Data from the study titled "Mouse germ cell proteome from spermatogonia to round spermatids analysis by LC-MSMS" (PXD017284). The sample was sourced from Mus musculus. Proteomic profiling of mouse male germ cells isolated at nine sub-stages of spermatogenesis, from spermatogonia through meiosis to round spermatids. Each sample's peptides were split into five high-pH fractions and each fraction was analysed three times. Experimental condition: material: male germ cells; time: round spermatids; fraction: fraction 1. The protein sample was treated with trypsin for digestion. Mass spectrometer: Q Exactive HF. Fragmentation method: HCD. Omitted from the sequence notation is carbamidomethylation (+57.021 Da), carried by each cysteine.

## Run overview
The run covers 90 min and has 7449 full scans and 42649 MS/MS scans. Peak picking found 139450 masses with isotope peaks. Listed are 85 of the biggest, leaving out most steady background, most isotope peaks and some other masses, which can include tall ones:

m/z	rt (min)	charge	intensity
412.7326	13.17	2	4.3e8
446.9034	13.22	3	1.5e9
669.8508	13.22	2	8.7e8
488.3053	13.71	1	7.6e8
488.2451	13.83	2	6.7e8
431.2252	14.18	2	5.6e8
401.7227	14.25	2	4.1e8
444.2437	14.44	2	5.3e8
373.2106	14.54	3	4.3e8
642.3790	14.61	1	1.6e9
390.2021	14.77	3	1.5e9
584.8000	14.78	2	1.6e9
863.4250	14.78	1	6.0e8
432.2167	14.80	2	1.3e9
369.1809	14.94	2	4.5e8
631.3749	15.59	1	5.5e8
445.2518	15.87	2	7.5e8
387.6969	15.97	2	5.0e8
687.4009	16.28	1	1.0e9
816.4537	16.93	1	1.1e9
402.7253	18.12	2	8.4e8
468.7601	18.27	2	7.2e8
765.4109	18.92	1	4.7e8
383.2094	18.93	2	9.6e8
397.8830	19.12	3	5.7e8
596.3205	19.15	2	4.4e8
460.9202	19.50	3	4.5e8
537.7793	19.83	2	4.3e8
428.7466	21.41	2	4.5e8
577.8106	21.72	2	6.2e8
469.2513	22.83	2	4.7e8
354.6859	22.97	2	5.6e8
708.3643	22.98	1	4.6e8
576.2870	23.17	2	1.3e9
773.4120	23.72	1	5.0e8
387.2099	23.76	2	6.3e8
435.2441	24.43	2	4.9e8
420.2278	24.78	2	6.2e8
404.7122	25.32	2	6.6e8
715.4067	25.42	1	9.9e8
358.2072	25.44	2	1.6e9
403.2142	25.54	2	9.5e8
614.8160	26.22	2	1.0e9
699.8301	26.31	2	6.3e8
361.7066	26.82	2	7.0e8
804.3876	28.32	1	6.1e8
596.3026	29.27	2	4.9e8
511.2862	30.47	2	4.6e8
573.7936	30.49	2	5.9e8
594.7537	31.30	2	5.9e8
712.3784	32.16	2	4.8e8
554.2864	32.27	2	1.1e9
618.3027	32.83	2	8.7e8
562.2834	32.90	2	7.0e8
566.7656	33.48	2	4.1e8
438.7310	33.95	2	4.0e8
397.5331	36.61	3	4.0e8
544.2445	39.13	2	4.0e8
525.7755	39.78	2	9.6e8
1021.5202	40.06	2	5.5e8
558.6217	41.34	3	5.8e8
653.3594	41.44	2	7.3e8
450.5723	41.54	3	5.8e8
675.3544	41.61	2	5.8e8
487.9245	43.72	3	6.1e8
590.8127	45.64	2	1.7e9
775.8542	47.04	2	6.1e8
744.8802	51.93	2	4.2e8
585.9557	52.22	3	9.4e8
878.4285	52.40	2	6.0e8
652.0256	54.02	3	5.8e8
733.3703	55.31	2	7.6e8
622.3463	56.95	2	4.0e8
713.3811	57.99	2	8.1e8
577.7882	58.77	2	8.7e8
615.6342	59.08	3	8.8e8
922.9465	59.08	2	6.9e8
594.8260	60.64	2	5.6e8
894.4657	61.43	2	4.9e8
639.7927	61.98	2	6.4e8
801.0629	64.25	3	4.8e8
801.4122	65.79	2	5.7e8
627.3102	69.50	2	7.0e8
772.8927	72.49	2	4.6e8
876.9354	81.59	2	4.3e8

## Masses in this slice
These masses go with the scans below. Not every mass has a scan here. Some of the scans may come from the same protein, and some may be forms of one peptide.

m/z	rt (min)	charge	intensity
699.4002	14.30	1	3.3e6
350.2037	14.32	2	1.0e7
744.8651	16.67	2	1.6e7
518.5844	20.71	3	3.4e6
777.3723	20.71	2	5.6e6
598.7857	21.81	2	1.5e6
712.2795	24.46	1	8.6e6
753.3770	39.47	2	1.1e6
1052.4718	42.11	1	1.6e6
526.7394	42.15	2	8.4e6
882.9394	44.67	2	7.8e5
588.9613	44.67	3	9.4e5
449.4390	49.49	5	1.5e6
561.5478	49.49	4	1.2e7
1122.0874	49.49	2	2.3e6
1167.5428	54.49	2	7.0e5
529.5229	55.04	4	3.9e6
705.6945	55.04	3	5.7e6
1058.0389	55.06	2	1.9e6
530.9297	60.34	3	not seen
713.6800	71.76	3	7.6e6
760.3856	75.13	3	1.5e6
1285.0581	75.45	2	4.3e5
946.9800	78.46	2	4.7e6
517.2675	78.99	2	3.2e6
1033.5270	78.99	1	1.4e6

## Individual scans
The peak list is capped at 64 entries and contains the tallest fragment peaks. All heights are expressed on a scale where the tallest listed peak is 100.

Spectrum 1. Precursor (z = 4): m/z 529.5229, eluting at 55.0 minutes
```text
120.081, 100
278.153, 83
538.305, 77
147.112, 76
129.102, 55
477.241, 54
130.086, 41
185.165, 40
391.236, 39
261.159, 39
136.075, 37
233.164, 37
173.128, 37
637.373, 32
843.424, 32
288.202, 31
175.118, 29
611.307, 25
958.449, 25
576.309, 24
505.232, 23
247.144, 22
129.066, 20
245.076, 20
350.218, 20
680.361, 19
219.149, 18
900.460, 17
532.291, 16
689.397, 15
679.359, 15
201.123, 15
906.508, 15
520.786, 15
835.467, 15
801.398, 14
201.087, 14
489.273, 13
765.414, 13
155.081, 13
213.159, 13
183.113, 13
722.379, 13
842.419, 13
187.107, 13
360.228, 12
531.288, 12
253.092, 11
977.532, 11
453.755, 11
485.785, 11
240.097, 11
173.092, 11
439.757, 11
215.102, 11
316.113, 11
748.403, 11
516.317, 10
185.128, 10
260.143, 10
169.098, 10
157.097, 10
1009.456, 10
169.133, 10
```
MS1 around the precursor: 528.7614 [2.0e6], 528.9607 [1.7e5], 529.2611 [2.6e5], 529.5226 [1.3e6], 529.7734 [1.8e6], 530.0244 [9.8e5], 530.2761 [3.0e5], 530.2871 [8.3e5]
Peak annotations:
| m/z | ion |
|---|---|
| 147.112 | y1+ |
| 278.153 | y2+ |
| 391.236 | y3+ |
| 538.305 | y4+ |
| 637.373 | y5+ |
| 213.159 | b2+ |
| 350.218 | b3+ |
| 722.379 | b6+ |
| 835.467 | b7+ |
| 906.508 | b8+ |
| 453.755 | b8++ |
| 977.532 | b9+ |
| 489.273 | b9++ |
| 611.307 | b11++ |
| 129.102 | y1-H2O+ |
| 130.086 | y1-NH3+ |
| 260.143 | y2-H2O+ |
| 748.403 | y6-NH3+ |
| 576.309 | b5-NH3+ |
| 185.165 | a2+ |
| 173.092 | internal AE-CO |
| 185.128 | internal LA |
| 201.087 | internal AE |
| 219.149 | internal VF-CO |
| 233.164 | internal FL-CO |
| 245.076 | internal ED |
| 247.144 | internal VF |
| 253.092 | internal HD |
| 261.159 | internal FL |
| 316.113 | internal AED |
| 360.228 | internal VFL |
| 120.081 | imm F |
Sequences that fit:
* LVHDKELAAEDEQVFLMK | 0.99
From: Cytoplasmic dynein 1 light intermediate chain 2 (Dync1li2, Q6PDL0)
Further peaks fit a co-eluting peptide: KSDIDEIVLVGGSTR/3 at m/z 530.29, with y1+ 175.118, y5+ 477.241, y7+ 689.397, b7+ 801.398, b8+ 900.460

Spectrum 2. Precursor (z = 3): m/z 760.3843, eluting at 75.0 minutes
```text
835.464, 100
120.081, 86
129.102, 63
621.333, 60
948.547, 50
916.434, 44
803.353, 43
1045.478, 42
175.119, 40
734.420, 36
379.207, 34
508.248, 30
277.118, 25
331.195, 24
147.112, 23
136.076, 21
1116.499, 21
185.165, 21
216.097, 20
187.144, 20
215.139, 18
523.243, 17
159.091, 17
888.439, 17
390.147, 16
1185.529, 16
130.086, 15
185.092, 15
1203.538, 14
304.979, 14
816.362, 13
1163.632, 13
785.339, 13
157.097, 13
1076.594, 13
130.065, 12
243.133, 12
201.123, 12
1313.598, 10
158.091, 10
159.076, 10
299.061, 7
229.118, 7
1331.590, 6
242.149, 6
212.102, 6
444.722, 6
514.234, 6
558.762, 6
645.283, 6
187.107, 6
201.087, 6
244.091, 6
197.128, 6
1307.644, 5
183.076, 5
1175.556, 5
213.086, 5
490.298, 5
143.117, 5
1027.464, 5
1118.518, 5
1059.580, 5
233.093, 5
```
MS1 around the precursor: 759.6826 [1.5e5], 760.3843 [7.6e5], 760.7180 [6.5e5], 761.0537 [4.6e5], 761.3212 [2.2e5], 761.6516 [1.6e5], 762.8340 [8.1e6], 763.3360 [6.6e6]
Peak annotations:
| m/z | ion |
|---|---|
| 175.119 | y1+ |
| 379.207 | y3+ |
| 508.248 | y4+ |
| 621.333 | y5+ |
| 734.420 | y6+ |
| 835.464 | y7+ |
| 948.547 | y8+ |
| 1076.594 | y9+ |
| 1163.632 | y10+ |
| 645.283 | b5+ |
| 803.353 | b7+ |
| 916.434 | b8+ |
| 1045.478 | b9+ |
| 523.243 | b9++ |
| 1116.499 | b10+ |
| 558.762 | b10++ |
| 1203.538 | b11+ |
| 1331.590 | b12+ |
| 158.091 | y1-NH3+ |
| 1059.580 | y9-NH3+ |
| 213.086 | b2-H2O+ |
| 785.339 | b7-H2O+ |
| 1027.464 | b9-H2O+ |
| 514.234 | b9-H2O++ |
| 1185.529 | b11-H2O+ |
| 1313.598 | b12-H2O+ |
| 888.439 | a8+ |
| 1175.556 | a11+ |
| 159.076 | internal TG |
| 183.076 | internal EA-H2O |
| 187.144 | internal LT-CO |
| 197.128 | internal LT-H2O |
| 201.087 | internal EA |
| 215.139 | internal LT |
| 216.097 | internal SQ |
| 242.149 | internal QL |
| 243.133 | internal IE |
| 120.081 | imm F |
Sequences that fit:
* ETREETGIEASQLTIIEGFR | 0.99
From: Bis(5'-nucleosyl)-tetraphosphatase [asymmetrical] (Nudt2, P56380)

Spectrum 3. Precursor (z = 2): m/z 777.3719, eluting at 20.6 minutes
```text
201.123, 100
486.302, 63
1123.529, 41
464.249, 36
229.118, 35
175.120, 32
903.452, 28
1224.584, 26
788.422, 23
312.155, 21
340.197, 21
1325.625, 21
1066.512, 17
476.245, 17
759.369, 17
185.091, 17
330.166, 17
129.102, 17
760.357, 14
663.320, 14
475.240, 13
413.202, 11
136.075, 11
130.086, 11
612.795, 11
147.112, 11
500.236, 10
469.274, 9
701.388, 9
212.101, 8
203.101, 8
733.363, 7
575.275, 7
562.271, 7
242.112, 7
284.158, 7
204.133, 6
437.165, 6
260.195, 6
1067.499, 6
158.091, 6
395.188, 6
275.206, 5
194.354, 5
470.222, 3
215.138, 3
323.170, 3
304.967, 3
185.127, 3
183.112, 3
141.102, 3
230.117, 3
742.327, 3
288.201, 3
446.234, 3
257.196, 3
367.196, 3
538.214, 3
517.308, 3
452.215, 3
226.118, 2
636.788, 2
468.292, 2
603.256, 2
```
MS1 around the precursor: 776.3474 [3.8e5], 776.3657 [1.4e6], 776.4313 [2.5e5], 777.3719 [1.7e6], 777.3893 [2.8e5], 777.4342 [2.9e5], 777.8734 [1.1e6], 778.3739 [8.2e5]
Peak annotations:
| m/z | ion |
|---|---|
| 147.112 | y1+ |
| 275.206 | y2+ |
| 486.302 | y4+ |
| 701.388 | y6+ |
| 788.422 | y7+ |
| 903.452 | y8+ |
| 1066.512 | y9+ |
| 1123.529 | y10+ |
| 562.271 | y10++ |
| 1224.584 | y11+ |
| 612.795 | y11++ |
| 1325.625 | y12+ |
| 663.320 | y12++ |
| 229.118 | b2+ |
| 330.166 | b3+ |
| 129.102 | y1-H2O+ |
| 130.086 | y1-NH3+ |
| 257.196 | y2-H2O+ |
| 468.292 | y4-H2O+ |
| 469.274 | y4-NH3+ |
| 312.155 | b3-H2O+ |
| 413.202 | b4-H2O+ |
| 470.222 | b5-H2O+ |
| 201.123 | a2+ |
| 185.091 | internal TT-H2O |
| 203.101 | internal TT |
| 212.101 | internal PN |
| 215.138 | internal IT |
| 226.118 | internal QP |
| 340.197 | internal PNK |
| 437.165 | internal TGYD |
| 136.075 | imm Y |
Sequences that fit:
* DITTGYDSSQPNKK | 0.99
From: Glucose 1,6-bisphosphate synthase (Pgm2l1, Q8CAA7)

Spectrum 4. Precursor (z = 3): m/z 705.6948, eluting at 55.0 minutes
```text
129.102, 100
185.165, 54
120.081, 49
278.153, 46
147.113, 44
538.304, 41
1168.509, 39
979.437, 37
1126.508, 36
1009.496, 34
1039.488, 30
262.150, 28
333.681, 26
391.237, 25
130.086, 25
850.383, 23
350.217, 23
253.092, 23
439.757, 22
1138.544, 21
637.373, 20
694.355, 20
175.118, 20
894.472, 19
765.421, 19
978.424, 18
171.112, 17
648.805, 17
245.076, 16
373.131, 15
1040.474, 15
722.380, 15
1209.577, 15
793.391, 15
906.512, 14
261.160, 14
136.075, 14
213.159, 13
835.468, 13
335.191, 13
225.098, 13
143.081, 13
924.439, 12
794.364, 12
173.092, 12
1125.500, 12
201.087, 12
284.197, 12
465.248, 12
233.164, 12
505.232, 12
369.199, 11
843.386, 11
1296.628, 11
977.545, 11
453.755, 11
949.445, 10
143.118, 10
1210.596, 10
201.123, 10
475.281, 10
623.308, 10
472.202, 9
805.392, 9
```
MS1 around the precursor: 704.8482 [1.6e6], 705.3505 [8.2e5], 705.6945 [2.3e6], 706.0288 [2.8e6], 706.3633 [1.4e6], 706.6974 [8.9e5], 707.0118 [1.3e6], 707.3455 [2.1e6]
The same neutral mass as scan 1, at another charge and at about the same time. Shared peaks include scan 1's b8+, b8++, b9+, y1+, y2+, y3+, y4+ and y5+.
Peak annotations:
| m/z | ion |
|---|---|
| 147.113 | y1+ |
| 278.153 | y2+ |
| 391.237 | y3+ |
| 538.304 | y4+ |
| 637.373 | y5+ |
| 894.472 | y7+ |
| 1009.496 | y8+ |
| 1138.544 | y9+ |
| 1209.577 | y10+ |
| 213.159 | b2+ |
| 350.217 | b3+ |
| 465.248 | b4+ |
| 722.380 | b6+ |
| 835.468 | b7+ |
| 906.512 | b8+ |
| 453.755 | b8++ |
| 977.545 | b9+ |
| 129.102 | y1-H2O+ |
| 130.086 | y1-NH3+ |
| 185.165 | a2+ |
| 472.202 | internal DEQV |
| 120.081 | imm F |
Sequences that fit:
* LVHDKELAAEDEQVFLMK | 0.99
From: Cytoplasmic dynein 1 light intermediate chain 2 (Dync1li2, Q6PDL0)

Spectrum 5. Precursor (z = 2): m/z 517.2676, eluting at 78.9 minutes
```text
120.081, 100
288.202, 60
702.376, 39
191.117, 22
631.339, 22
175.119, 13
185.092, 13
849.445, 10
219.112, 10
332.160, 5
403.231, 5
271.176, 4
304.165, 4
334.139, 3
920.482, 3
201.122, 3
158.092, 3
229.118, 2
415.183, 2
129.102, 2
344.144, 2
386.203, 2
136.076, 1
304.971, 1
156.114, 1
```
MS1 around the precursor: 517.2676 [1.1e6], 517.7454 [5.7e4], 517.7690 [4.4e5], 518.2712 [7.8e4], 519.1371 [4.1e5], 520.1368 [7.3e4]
Peak annotations:
| m/z | ion |
|---|---|
| 175.119 | y1+ |
| 288.202 | y2+ |
| 403.231 | y3+ |
| 631.339 | y5+ |
| 702.376 | y6+ |
| 849.445 | y7+ |
| 920.482 | y8+ |
| 185.092 | b2+ |
| 332.160 | b3+ |
| 158.092 | y1-NH3+ |
| 271.176 | y2-NH3+ |
| 386.203 | y3-NH3+ |
| 304.165 | a3+ |
| 191.117 | internal AF-CO |
| 201.122 | internal DL-CO |
| 219.112 | internal AF |
| 229.118 | internal DL |
| 334.139 | internal FAD |
| 344.144 | internal DLD |
| 415.183 | internal ADLD |
| 120.081 | imm F |
Sequences that fit:
* (+42.01)-AAFADLDLR | 0.99
From: Ribonuclease P protein subunit p30 (Rpp30, O88796)

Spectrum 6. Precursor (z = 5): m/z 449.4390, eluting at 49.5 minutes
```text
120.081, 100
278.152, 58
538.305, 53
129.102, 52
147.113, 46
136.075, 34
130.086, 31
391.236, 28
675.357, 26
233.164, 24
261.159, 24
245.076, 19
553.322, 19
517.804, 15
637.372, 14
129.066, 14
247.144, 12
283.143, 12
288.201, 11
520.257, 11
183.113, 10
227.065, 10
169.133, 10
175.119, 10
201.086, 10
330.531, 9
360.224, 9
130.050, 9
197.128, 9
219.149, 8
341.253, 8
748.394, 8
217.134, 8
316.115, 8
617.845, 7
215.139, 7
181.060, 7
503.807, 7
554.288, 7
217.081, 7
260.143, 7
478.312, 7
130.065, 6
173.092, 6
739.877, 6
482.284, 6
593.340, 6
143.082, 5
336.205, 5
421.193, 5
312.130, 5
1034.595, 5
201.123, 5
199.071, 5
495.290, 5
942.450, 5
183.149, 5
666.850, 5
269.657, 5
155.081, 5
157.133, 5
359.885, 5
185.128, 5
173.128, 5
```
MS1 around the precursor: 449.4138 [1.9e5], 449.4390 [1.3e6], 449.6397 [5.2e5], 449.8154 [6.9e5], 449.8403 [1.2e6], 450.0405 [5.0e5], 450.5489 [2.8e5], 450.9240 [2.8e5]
Compared with scan 4, the neutral mass is about 128.10 Da heavier. Recurring here: that scan's y1+, y2+, y3+, y4+ and y5+. Moved by the same mass, divided by the ion's charge: scan 4's b2+ to 341.253 (b3+ here), b3+ to 478.312 (b4+ here), b4+ to 593.340 (b5+ here), b8+ to 1034.595 (b9+ here), b8++ to 517.804 (b9++ here).
Peak annotations:
| m/z | ion |
|---|---|
| 147.113 | y1+ |
| 278.152 | y2+ |
| 391.236 | y3+ |
| 538.305 | y4+ |
| 269.657 | y4++ |
| 637.372 | y5+ |
| 341.253 | b3+ |
| 478.312 | b4+ |
| 593.340 | b5+ |
| 482.284 | b8++ |
| 1034.595 | b9+ |
| 517.804 | b9++ |
| 553.322 | b10++ |
| 617.845 | b11++ |
| 675.357 | b12++ |
| 739.877 | b13++ |
| 129.102 | y1-H2O+ |
| 130.086 | y1-NH3+ |
| 260.143 | y2-H2O+ |
| 748.394 | precursor+++ |
| 143.082 | internal AA |
| 157.133 | internal LA-CO |
| 173.092 | internal AE-CO |
| 185.128 | internal LA |
| 201.086 | internal AE |
| 217.081 | internal ED-CO |
| 219.149 | internal VF-CO |
| 227.065 | internal ED-H2O |
| 233.164 | internal FL-CO |
| 245.076 | internal ED |
| 247.144 | internal VF |
| 261.159 | internal FL |
| 316.115 | internal AED |
| 360.224 | internal VFL |
| 120.081 | imm F |
Sequences that fit:
* KLVHDKELAAEDEQVFLMK | 0.99
From: Cytoplasmic dynein 1 light intermediate chain 2 (Dync1li2, Q6PDL0)

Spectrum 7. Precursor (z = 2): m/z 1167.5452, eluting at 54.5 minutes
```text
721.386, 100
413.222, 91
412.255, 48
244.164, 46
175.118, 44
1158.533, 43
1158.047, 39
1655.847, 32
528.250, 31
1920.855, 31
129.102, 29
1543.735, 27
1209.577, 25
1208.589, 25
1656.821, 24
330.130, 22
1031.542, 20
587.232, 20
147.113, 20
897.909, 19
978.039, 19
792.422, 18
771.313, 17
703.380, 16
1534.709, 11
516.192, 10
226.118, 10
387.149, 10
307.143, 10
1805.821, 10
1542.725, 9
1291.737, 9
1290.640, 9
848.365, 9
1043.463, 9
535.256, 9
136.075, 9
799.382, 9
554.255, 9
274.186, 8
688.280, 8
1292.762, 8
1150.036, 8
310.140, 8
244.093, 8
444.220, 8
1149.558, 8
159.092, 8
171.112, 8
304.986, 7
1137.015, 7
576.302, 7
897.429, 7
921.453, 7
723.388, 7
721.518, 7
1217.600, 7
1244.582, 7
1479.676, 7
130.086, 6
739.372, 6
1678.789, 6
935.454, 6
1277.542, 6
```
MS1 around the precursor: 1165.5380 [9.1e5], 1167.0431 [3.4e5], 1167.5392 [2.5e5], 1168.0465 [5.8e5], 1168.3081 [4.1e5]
Peak annotations:
| m/z | ion |
|---|---|
| 175.118 | y1+ |
| 413.222 | y3+ |
| 528.250 | y4+ |
| 799.382 | y6+ |
| 1043.463 | y8+ |
| 171.112 | b2+ |
| 576.302 | b5+ |
| 739.372 | b6+ |
| 1290.640 | b11+ |
| 1534.709 | b13+ |
| 1805.821 | b15+ |
| 1920.855 | b16+ |
| 1277.542 | y10-H2O+ |
| 921.453 | b8-H2O+ |
| 1158.047 | precursor-H2O++ |
| 1158.533 | precursor-NH3++ |
| 136.075 | imm Y |
Sequences that fit:
* GLEYLYLSVHDEDRDDHTR at M+1 | 0.80
From: Cytoplasmic dynein 1 light intermediate chain 2 (Dync1li2, Q6PDL0), if the peptide is right

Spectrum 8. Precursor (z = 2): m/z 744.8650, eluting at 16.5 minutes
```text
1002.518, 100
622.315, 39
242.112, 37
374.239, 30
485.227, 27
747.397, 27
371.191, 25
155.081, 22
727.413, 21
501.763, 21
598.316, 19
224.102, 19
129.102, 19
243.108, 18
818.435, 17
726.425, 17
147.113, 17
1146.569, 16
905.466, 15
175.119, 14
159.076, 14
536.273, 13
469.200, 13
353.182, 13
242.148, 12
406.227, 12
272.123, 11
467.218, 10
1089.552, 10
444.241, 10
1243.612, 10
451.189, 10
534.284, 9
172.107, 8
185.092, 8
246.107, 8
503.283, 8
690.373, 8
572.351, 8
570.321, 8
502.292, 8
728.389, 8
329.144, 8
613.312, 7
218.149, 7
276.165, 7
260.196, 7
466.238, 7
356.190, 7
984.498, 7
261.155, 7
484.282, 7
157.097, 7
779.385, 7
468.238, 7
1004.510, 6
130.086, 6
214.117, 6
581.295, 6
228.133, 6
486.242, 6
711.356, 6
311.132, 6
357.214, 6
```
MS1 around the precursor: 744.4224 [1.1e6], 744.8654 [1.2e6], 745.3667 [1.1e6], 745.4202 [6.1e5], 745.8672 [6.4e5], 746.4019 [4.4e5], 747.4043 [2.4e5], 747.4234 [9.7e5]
Peak annotations:
| m/z | ion |
|---|---|
| 147.113 | y1+ |
| 218.149 | y2+ |
| 406.227 | y4+ |
| 534.284 | y5+ |
| 690.373 | y7+ |
| 747.397 | y8+ |
| 818.435 | y9+ |
| 905.466 | y10+ |
| 1002.518 | y11+ |
| 501.763 | y11++ |
| 1089.552 | y12+ |
| 1146.569 | y13+ |
| 1243.612 | y14+ |
| 622.315 | y14++ |
| 159.076 | b2+ |
| 246.107 | b3+ |
| 129.102 | y1-H2O+ |
| 130.086 | y1-NH3+ |
| 984.498 | y11-H2O+ |
| 536.273 | y12-H2O++ |
| 613.312 | y14-H2O++ |
| 469.200 | b6-H2O+ |
| 155.081 | internal PG |
| 157.097 | internal GV |
| 185.092 | internal SP |
| 214.117 | internal GGV |
| 224.102 | internal GSP-H2O |
| 228.133 | internal VQ |
| 242.112 | internal GSP |
| 272.123 | internal SPS |
| 329.144 | internal SPGS |
Sequences that fit:
* TGSPGSPSAGGVQSTAK | 0.99
From: Cytoplasmic dynein 1 light intermediate chain 2 (Dync1li2, Q6PDL0)

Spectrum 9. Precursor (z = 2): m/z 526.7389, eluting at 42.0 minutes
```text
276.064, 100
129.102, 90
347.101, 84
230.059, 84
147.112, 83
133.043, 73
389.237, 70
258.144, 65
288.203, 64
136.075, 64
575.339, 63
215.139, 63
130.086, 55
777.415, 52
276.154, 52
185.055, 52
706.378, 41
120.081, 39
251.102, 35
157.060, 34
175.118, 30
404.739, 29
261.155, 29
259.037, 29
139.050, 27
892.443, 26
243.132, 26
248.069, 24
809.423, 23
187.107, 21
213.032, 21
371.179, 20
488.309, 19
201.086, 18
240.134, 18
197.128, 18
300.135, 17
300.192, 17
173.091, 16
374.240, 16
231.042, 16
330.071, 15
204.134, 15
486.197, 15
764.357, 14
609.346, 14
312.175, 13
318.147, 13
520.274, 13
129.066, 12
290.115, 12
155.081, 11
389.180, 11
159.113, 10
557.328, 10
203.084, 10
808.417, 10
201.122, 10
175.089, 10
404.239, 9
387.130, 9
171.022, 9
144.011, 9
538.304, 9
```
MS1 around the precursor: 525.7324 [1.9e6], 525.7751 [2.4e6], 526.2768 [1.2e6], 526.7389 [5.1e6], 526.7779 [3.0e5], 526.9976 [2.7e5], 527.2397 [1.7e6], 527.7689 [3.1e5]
Peak annotations:
| m/z | ion |
|---|---|
| 147.112 | y1+ |
| 276.154 | y2+ |
| 389.237 | y3+ |
| 488.309 | y4+ |
| 575.339 | y5+ |
| 706.378 | y6+ |
| 777.415 | y7+ |
| 892.443 | y8+ |
| 276.064 | b2+ |
| 347.101 | b3+ |
| 129.102 | y1-H2O+ |
| 130.086 | y1-NH3+ |
| 258.144 | y2-H2O+ |
| 557.328 | y5-H2O+ |
| 133.043 | a1+ |
| 248.069 | a2+ |
| 159.113 | internal SV-CO |
| 175.089 | internal AM-CO |
| 187.107 | internal SV |
| 203.084 | internal AM |
| 215.139 | internal LE-CO |
| 243.132 | internal LE |
| 290.115 | internal AMS |
| 300.135 | internal MSV-H2O |
| 300.192 | internal SVL |
| 318.147 | internal MSV |
Sequences that fit:
* CDAMSVLEK | 0.99
From: Cytoplasmic dynein 1 light intermediate chain 2 (Dync1li2, Q6PDL0)

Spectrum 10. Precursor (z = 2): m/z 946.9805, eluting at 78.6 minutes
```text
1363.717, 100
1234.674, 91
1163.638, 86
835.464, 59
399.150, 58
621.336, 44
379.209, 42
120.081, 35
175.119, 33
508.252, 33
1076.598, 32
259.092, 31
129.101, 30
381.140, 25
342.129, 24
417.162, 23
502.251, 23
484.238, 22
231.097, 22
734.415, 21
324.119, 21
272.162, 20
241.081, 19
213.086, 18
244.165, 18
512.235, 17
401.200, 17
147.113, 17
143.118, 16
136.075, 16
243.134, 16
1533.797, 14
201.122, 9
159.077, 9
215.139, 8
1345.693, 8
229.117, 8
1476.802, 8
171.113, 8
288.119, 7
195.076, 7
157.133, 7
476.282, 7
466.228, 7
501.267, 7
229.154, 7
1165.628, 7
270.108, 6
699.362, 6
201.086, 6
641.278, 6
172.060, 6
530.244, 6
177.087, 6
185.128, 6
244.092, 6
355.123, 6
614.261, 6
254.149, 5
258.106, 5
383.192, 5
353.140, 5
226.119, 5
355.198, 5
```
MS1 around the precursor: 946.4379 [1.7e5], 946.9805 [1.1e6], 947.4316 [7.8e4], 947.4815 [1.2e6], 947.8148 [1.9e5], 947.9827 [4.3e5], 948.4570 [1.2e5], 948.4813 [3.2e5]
Against scan 2, this peptide measures about 386.18 Da lighter. Recurring here: scan 2's y1+, y3+, y4+, y5+, y6+, y7+, y9+ and y10+. Shifted by that mass: scan 2's b5+ to 259.092 (b2+ here), b7+ to 417.162 (b4+ here), b8+ to 530.244 (b5+ here).
Peak annotations:
| m/z | ion |
|---|---|
| 175.119 | y1+ |
| 379.209 | y3+ |
| 508.252 | y4+ |
| 621.336 | y5+ |
| 734.415 | y6+ |
| 835.464 | y7+ |
| 1076.598 | y9+ |
| 1163.638 | y10+ |
| 1234.674 | y11+ |
| 1363.717 | y12+ |
| 1476.802 | y13+ |
| 1533.797 | y14+ |
| 259.092 | b2+ |
| 417.162 | b4+ |
| 530.244 | b5+ |
| 1345.693 | y12-H2O+ |
| 241.081 | b2-H2O+ |
| 342.129 | b3-H2O+ |
| 399.150 | b4-H2O+ |
| 512.235 | b5-H2O+ |
| 641.278 | b6-H2O+ |
| 231.097 | a2+ |
| 502.251 | a5+ |
| 143.118 | internal GI-CO |
| 159.077 | internal TG |
| 171.113 | internal GI |
| 201.086 | internal EA |
| 215.139 | internal LT |
| 243.134 | internal IE |
| 254.149 | internal TGI-H2O |
| 270.108 | internal ETG-H2O |
| 272.162 | internal TGI |
| 288.119 | internal ETG |
| 401.200 | internal ETGI |
| 120.081 | imm F |
Sequences that fit:
* EETGIEASQLTIIEGFR | 0.99
From: Bis(5'-nucleosyl)-tetraphosphatase [asymmetrical] (Nudt2, P56380)

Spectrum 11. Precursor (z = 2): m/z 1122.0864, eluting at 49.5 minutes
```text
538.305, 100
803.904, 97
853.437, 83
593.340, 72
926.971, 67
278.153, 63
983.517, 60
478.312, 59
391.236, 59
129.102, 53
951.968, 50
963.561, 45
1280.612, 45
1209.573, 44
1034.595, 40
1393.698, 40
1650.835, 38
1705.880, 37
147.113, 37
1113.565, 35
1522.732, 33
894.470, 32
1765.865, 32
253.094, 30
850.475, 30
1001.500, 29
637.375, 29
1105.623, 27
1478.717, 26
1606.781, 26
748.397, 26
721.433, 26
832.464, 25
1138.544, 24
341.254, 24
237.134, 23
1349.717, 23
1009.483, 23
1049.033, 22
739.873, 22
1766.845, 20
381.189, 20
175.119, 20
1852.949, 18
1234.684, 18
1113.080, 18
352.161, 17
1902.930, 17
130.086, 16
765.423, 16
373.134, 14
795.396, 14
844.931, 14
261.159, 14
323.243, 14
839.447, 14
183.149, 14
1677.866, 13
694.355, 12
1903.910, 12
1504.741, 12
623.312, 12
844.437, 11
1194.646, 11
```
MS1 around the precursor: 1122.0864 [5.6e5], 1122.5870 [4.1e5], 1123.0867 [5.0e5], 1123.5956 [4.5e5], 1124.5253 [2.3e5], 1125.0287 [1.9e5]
Same neutral mass as scan 6, at another charge and at about the same time. Shared peaks include scan 6's b5+, b9+, b13++, y1+, y2+, y3+, y4+ and y5+.
Peak annotations:
| m/z | ion |
|---|---|
| 147.113 | y1+ |
| 278.153 | y2+ |
| 391.236 | y3+ |
| 538.305 | y4+ |
| 637.375 | y5+ |
| 765.423 | y6+ |
| 894.470 | y7+ |
| 1009.483 | y8+ |
| 1138.544 | y9+ |
| 1209.573 | y10+ |
| 1280.612 | y11+ |
| 1393.698 | y12+ |
| 1522.732 | y13+ |
| 1650.835 | y14+ |
| 1765.865 | y15+ |
| 1902.930 | y16+ |
| 951.968 | y16++ |
| 1001.500 | y17++ |
| 341.254 | b3+ |
| 478.312 | b4+ |
| 593.340 | b5+ |
| 721.433 | b6+ |
| 850.475 | b7+ |
| 963.561 | b8+ |
| 1034.595 | b9+ |
| 1105.623 | b10+ |
| 1234.684 | b11+ |
| 1349.717 | b12+ |
| 739.873 | b13++ |
| 1606.781 | b14+ |
| 803.904 | b14++ |
| 1705.880 | b15+ |
| 853.437 | b15++ |
| 1852.949 | b16+ |
| 926.971 | b16++ |
| 983.517 | b17++ |
| 1049.033 | b18++ |
| 129.102 | y1-H2O+ |
| 130.086 | y1-NH3+ |
| 748.397 | y6-NH3+ |
| 1504.741 | y13-H2O+ |
| 323.243 | b3-H2O+ |
| 832.464 | b7-H2O+ |
| 795.396 | b14-NH3++ |
| 844.437 | b15-H2O++ |
| 844.931 | b15-NH3++ |
| 1677.866 | a15+ |
| 1113.080 | precursor-H2O++ |
| 1113.565 | precursor-NH3++ |
| 237.134 | internal VH |
| 253.094 | internal HD |
| 261.159 | internal FL |
| 352.161 | internal VHD |
| 373.134 | internal DEQ |
| 381.189 | internal HDK |
Sequences that fit:
* KLVHDKELAAEDEQVFLMK | 0.99
From: Cytoplasmic dynein 1 light intermediate chain 2 (Dync1li2, Q6PDL0)

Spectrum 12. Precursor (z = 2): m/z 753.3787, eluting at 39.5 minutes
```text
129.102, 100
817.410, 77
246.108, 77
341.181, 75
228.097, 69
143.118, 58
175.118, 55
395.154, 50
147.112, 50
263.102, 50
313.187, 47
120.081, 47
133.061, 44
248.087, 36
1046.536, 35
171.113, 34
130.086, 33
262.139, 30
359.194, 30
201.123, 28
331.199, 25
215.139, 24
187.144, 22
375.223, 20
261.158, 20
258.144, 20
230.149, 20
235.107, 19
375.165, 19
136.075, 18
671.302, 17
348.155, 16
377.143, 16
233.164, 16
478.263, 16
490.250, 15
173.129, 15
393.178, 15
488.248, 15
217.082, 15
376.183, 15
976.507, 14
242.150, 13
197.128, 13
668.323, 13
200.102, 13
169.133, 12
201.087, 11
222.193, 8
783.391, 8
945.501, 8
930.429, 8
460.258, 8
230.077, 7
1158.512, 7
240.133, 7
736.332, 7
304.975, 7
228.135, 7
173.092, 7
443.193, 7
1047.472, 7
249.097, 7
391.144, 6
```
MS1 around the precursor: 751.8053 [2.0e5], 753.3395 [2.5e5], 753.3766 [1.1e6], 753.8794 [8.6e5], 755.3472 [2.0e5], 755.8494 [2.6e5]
Peak annotations:
| m/z | ion |
|---|---|
| 147.112 | y1+ |
| 262.139 | y2+ |
| 375.223 | y3+ |
| 490.250 | y4+ |
| 817.410 | y7+ |
| 945.501 | y8+ |
| 668.323 | y12++ |
| 171.113 | b2+ |
| 258.144 | b3+ |
| 129.102 | y1-H2O+ |
| 130.086 | y1-NH3+ |
| 240.133 | b3-H2O+ |
| 143.118 | a2+ |
| 230.149 | a3+ |
| 391.144 | internal SSDT |
| 443.193 | internal PMVN(+0.98) |
| 671.302 | internal PMVN(+0.98)LD |
Sequences that fit:
* GLSSDTKPMVN(+0.98)LDK | 0.98
From: SAP domain-containing ribonucleoprotein (Sarnp, Q9D1J3)

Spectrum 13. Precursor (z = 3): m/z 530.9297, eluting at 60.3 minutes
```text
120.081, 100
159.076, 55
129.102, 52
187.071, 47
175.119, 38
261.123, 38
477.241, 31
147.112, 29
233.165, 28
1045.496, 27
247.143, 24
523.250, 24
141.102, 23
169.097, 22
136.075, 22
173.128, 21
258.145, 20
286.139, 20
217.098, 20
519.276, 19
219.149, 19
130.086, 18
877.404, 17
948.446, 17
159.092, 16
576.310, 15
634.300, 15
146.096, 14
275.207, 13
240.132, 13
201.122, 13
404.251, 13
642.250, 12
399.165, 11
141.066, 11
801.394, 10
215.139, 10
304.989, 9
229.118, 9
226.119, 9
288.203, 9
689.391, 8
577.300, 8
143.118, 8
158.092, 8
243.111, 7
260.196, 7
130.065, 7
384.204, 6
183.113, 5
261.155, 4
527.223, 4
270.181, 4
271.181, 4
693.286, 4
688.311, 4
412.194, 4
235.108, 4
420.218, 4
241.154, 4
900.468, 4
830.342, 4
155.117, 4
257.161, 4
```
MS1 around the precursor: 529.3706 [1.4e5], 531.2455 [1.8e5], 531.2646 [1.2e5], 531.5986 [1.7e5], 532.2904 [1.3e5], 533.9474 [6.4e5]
Peak annotations:
| m/z | ion |
|---|---|
| 147.112 | y1+ |
| 275.207 | y2+ |
| 404.251 | y3+ |
| 519.276 | y4+ |
| 634.300 | y5+ |
| 877.404 | y7+ |
| 948.446 | y8+ |
| 1045.496 | y9+ |
| 523.250 | y9++ |
| 187.071 | b2+ |
| 286.139 | b3+ |
| 129.102 | y1-H2O+ |
| 130.086 | y1-NH3+ |
| 159.076 | a2+ |
| 258.145 | a3+ |
| 141.102 | internal PA-CO |
| 169.097 | internal PA |
| 219.149 | internal VF-CO |
| 226.119 | internal PAG |
| 247.143 | internal VF |
| 412.194 | internal PAGW |
| 527.223 | internal PAGWD |
| 642.250 | internal PAGWDN(+0.98) |
| 120.081 | imm F |
| 159.092 | imm W |
Sequences that fit:
* DAVFIPAGWDN(+0.98)EKK | 0.99
From: Cytoplasmic dynein 1 light intermediate chain 2 (Dync1li2, Q6PDL0)

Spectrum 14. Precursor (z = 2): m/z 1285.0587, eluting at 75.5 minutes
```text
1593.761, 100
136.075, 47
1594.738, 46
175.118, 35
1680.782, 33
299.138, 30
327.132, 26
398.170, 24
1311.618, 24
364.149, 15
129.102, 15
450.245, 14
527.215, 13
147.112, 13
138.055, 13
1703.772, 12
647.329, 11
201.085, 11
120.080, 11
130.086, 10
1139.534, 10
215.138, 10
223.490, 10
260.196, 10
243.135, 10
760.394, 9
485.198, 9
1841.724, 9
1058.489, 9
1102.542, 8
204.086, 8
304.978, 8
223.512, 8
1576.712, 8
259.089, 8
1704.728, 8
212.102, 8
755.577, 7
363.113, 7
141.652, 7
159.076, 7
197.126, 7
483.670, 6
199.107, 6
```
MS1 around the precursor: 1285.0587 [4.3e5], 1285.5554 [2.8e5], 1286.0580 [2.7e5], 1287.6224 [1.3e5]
Peak annotations:
| m/z | ion |
|---|---|
| 147.112 | y1+ |
| 260.196 | y2+ |
| 647.329 | y5+ |
| 760.394 | y6+ |
| 1311.618 | y11+ |
| 1593.761 | y14+ |
| 1680.782 | y15+ |
| 327.132 | b2+ |
| 398.170 | b3+ |
| 527.215 | b4+ |
| 129.102 | y1-H2O+ |
| 130.086 | y1-NH3+ |
| 1576.712 | y14-NH3+ |
| 299.138 | a2+ |
| 159.076 | internal AS |
| 201.085 | internal AE |
| 215.138 | internal LE-CO |
| 243.135 | internal LE |
| 259.089 | internal EE |
| 363.113 | internal MCA |
| 364.149 | internal YAE |
| 485.198 | internal PGQSD |
| 120.080 | imm F |
| 136.075 | imm Y |
Sequences that fit:
* YYAEMCASPGQSDTTFLEEELK | 0.90
From: Glucose 1,6-bisphosphate synthase (Pgm2l1, Q8CAA7)

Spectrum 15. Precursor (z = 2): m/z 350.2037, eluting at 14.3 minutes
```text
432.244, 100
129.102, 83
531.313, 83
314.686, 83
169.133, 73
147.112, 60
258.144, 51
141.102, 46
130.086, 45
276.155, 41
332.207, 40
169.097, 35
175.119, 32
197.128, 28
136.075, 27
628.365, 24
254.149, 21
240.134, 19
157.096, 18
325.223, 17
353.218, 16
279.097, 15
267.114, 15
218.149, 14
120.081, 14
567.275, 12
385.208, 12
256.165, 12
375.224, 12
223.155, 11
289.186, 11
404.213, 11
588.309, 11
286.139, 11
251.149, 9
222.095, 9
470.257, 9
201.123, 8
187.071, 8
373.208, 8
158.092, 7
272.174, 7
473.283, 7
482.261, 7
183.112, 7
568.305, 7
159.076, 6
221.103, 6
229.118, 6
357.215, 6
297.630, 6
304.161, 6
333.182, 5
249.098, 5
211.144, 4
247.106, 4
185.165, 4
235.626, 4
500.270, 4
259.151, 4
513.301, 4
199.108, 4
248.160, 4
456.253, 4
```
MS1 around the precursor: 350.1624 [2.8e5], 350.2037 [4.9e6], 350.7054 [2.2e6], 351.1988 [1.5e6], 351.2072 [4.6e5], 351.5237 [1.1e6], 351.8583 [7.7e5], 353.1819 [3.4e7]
Peak annotations:
| m/z | ion |
|---|---|
| 147.112 | y1+ |
| 276.155 | y2+ |
| 375.224 | y3+ |
| 432.244 | y4+ |
| 531.313 | y5+ |
| 628.365 | y6+ |
| 314.686 | y6++ |
| 169.097 | b2+ |
| 129.102 | y1-H2O+ |
| 130.086 | y1-NH3+ |
| 258.144 | y2-H2O+ |
| 357.215 | y3-H2O+ |
| 513.301 | y5-H2O+ |
| 141.102 | a2+ |
| 157.096 | internal VG |
| 169.133 | internal PV-CO |
| 197.128 | internal PV |
| 201.123 | internal VE-CO |
| 229.118 | internal VE |
| 254.149 | internal PVG |
| 256.165 | internal VGV |
| 286.139 | internal GVE |
| 353.218 | internal PVGV |
| 385.208 | internal VGVE |
| 482.261 | internal PVGVE |
Sequences that fit:
* APVGVEK | 0.99
From: Cytoplasmic dynein 1 light intermediate chain 2 (Dync1li2, Q6PDL0)

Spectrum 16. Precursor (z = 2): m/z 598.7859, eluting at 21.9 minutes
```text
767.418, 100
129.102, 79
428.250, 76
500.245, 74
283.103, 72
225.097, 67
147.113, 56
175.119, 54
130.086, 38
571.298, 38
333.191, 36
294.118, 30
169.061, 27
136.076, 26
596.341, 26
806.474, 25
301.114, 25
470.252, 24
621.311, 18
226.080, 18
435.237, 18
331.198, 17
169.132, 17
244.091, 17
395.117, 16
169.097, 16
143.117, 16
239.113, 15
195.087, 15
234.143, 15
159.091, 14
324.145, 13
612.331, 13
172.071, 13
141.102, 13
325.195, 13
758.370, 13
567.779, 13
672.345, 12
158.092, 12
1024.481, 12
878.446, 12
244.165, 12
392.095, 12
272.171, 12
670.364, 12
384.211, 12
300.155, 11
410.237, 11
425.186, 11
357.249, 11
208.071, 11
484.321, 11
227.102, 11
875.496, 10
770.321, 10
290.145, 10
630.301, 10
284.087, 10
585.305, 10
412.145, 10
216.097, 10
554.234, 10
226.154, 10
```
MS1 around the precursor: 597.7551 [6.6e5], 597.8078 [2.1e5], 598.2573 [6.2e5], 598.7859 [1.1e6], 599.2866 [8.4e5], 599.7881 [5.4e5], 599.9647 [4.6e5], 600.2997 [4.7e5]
Peak annotations:
| m/z | ion |
|---|---|
| 147.113 | y1+ |
| 333.191 | y2+ |
| 470.252 | y3+ |
| 571.298 | y4+ |
| 670.364 | y5+ |
| 767.418 | y6+ |
| 384.211 | y6++ |
| 301.114 | b3+ |
| 129.102 | y1-H2O+ |
| 130.086 | y1-NH3+ |
| 878.446 | y7-H2O+ |
| 169.061 | b2-H2O+ |
| 283.103 | b3-H2O+ |
| 284.087 | b3-NH3+ |
| 412.145 | b4-H2O+ |
| 435.237 | internal PVTH |
| 621.311 | internal PVTHW |
| 159.091 | imm W |
Sequences that fit:
* EGNEPVTHWK | 0.99
From: Predicted gene, 20822 (Gm20822, J3KMI7)

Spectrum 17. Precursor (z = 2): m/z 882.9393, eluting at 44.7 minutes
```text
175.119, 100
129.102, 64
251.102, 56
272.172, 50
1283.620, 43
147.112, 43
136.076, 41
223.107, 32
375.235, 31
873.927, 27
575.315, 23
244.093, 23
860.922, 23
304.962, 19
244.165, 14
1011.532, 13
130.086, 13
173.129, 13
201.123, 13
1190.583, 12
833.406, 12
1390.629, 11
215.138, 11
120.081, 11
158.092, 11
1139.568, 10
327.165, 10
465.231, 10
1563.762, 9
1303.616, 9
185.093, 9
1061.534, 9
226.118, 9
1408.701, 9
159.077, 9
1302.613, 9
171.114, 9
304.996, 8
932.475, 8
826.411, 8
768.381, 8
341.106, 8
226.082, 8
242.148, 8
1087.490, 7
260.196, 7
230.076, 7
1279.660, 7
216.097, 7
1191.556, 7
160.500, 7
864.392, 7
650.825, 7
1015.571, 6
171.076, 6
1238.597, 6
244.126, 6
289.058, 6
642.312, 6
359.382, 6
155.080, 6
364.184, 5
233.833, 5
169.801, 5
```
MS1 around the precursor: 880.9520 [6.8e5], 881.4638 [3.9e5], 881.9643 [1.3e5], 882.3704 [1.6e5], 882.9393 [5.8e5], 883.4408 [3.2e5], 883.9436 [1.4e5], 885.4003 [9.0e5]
Peak annotations:
| m/z | ion |
|---|---|
| 175.119 | y1+ |
| 375.235 | y3+ |
| 575.315 | y5+ |
| 833.406 | y7+ |
| 650.825 | y11++ |
| 251.102 | b2+ |
| 364.184 | b3+ |
| 465.231 | b4+ |
| 932.475 | b8+ |
| 1061.534 | b9+ |
| 1190.583 | b10+ |
| 1390.629 | b12+ |
| 158.092 | y1-NH3+ |
| 1087.490 | y9-NH3+ |
| 1283.620 | y11-NH3+ |
| 642.312 | y11-NH3++ |
| 223.107 | a2+ |
| 873.927 | precursor-H2O++ |
| 173.129 | internal SL-CO |
| 201.123 | internal SL |
| 215.138 | internal LT |
| 136.076 | imm Y |
Sequences that fit:
* SYLTPVRDEEAESLR | 0.99
From: Protein phosphatase 1 regulatory subunit 12B (Ppp1r12b, Q8BG95)

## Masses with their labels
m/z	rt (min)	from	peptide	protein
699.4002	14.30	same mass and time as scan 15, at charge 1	APVGVEK	Dync1li2
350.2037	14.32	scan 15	APVGVEK	Dync1li2
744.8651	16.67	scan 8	TGSPGSPSAGGVQSTAK	Dync1li2
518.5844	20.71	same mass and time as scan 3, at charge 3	DITTGYDSSQPNKK	Pgm2l1
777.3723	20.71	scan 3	DITTGYDSSQPNKK	Pgm2l1
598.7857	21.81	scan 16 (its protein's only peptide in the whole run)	EGNEPVTHWK	Predicted gene, 20822 (J3KMI7) (rests on one peptide)
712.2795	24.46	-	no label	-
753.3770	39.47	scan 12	GLSSDTKPMVN(+0.98)LDK	Sarnp
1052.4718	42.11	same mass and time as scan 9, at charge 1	CDAMSVLEK	Dync1li2
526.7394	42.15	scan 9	CDAMSVLEK	Dync1li2
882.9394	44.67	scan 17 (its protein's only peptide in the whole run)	SYLTPVRDEEAESLR	Ppp1r12b (rests on one peptide)
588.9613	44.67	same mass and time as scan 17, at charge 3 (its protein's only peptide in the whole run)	SYLTPVRDEEAESLR	Ppp1r12b (rests on one peptide)
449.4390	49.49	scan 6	KLVHDKELAAEDEQVFLMK	Dync1li2
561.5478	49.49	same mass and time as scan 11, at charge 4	KLVHDKELAAEDEQVFLMK	Dync1li2
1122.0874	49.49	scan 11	KLVHDKELAAEDEQVFLMK	Dync1li2
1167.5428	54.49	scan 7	GLEYLYLSVHDEDRDDHTR at M+1 (uncertain)	Dync1li2, if the peptide is right
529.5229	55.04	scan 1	LVHDKELAAEDEQVFLMK	Dync1li2
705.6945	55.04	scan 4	LVHDKELAAEDEQVFLMK	Dync1li2
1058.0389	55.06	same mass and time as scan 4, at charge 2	LVHDKELAAEDEQVFLMK	Dync1li2
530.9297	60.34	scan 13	DAVFIPAGWDN(+0.98)EKK	Dync1li2
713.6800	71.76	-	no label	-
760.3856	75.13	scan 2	ETREETGIEASQLTIIEGFR	Nudt2
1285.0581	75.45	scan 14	YYAEMCASPGQSDTTFLEEELK	Pgm2l1
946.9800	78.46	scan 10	EETGIEASQLTIIEGFR	Nudt2
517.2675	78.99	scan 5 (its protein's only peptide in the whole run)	(+42.01)-AAFADLDLR	Rpp30 (rests on one peptide)
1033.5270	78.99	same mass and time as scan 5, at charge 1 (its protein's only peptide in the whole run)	(+42.01)-AAFADLDLR	Rpp30 (rests on one peptide)

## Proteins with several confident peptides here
- Scans 1, 4, 6, 8, 9, 11, 13 and 15: 6 peptides of Cytoplasmic dynein 1 light intermediate chain 2 (Dync1li2, Q6PDL0). These scans cover residues 2-8, 234-242, 306-319, 347-365 and 441-457 of its 492 residues. Scan 7 may belong here too.
- Scans 2 and 10: 2 peptides of Bis(5'-nucleosyl)-tetraphosphatase [asymmetrical] (Nudt2, P56380). These scans cover residues 58-77 of its 147 residues.
- Scans 3 and 14: 2 peptides of Glucose 1,6-bisphosphate synthase (Pgm2l1, Q8CAA7). These scans cover residues 529-542 and 577-598 of its 621 residues.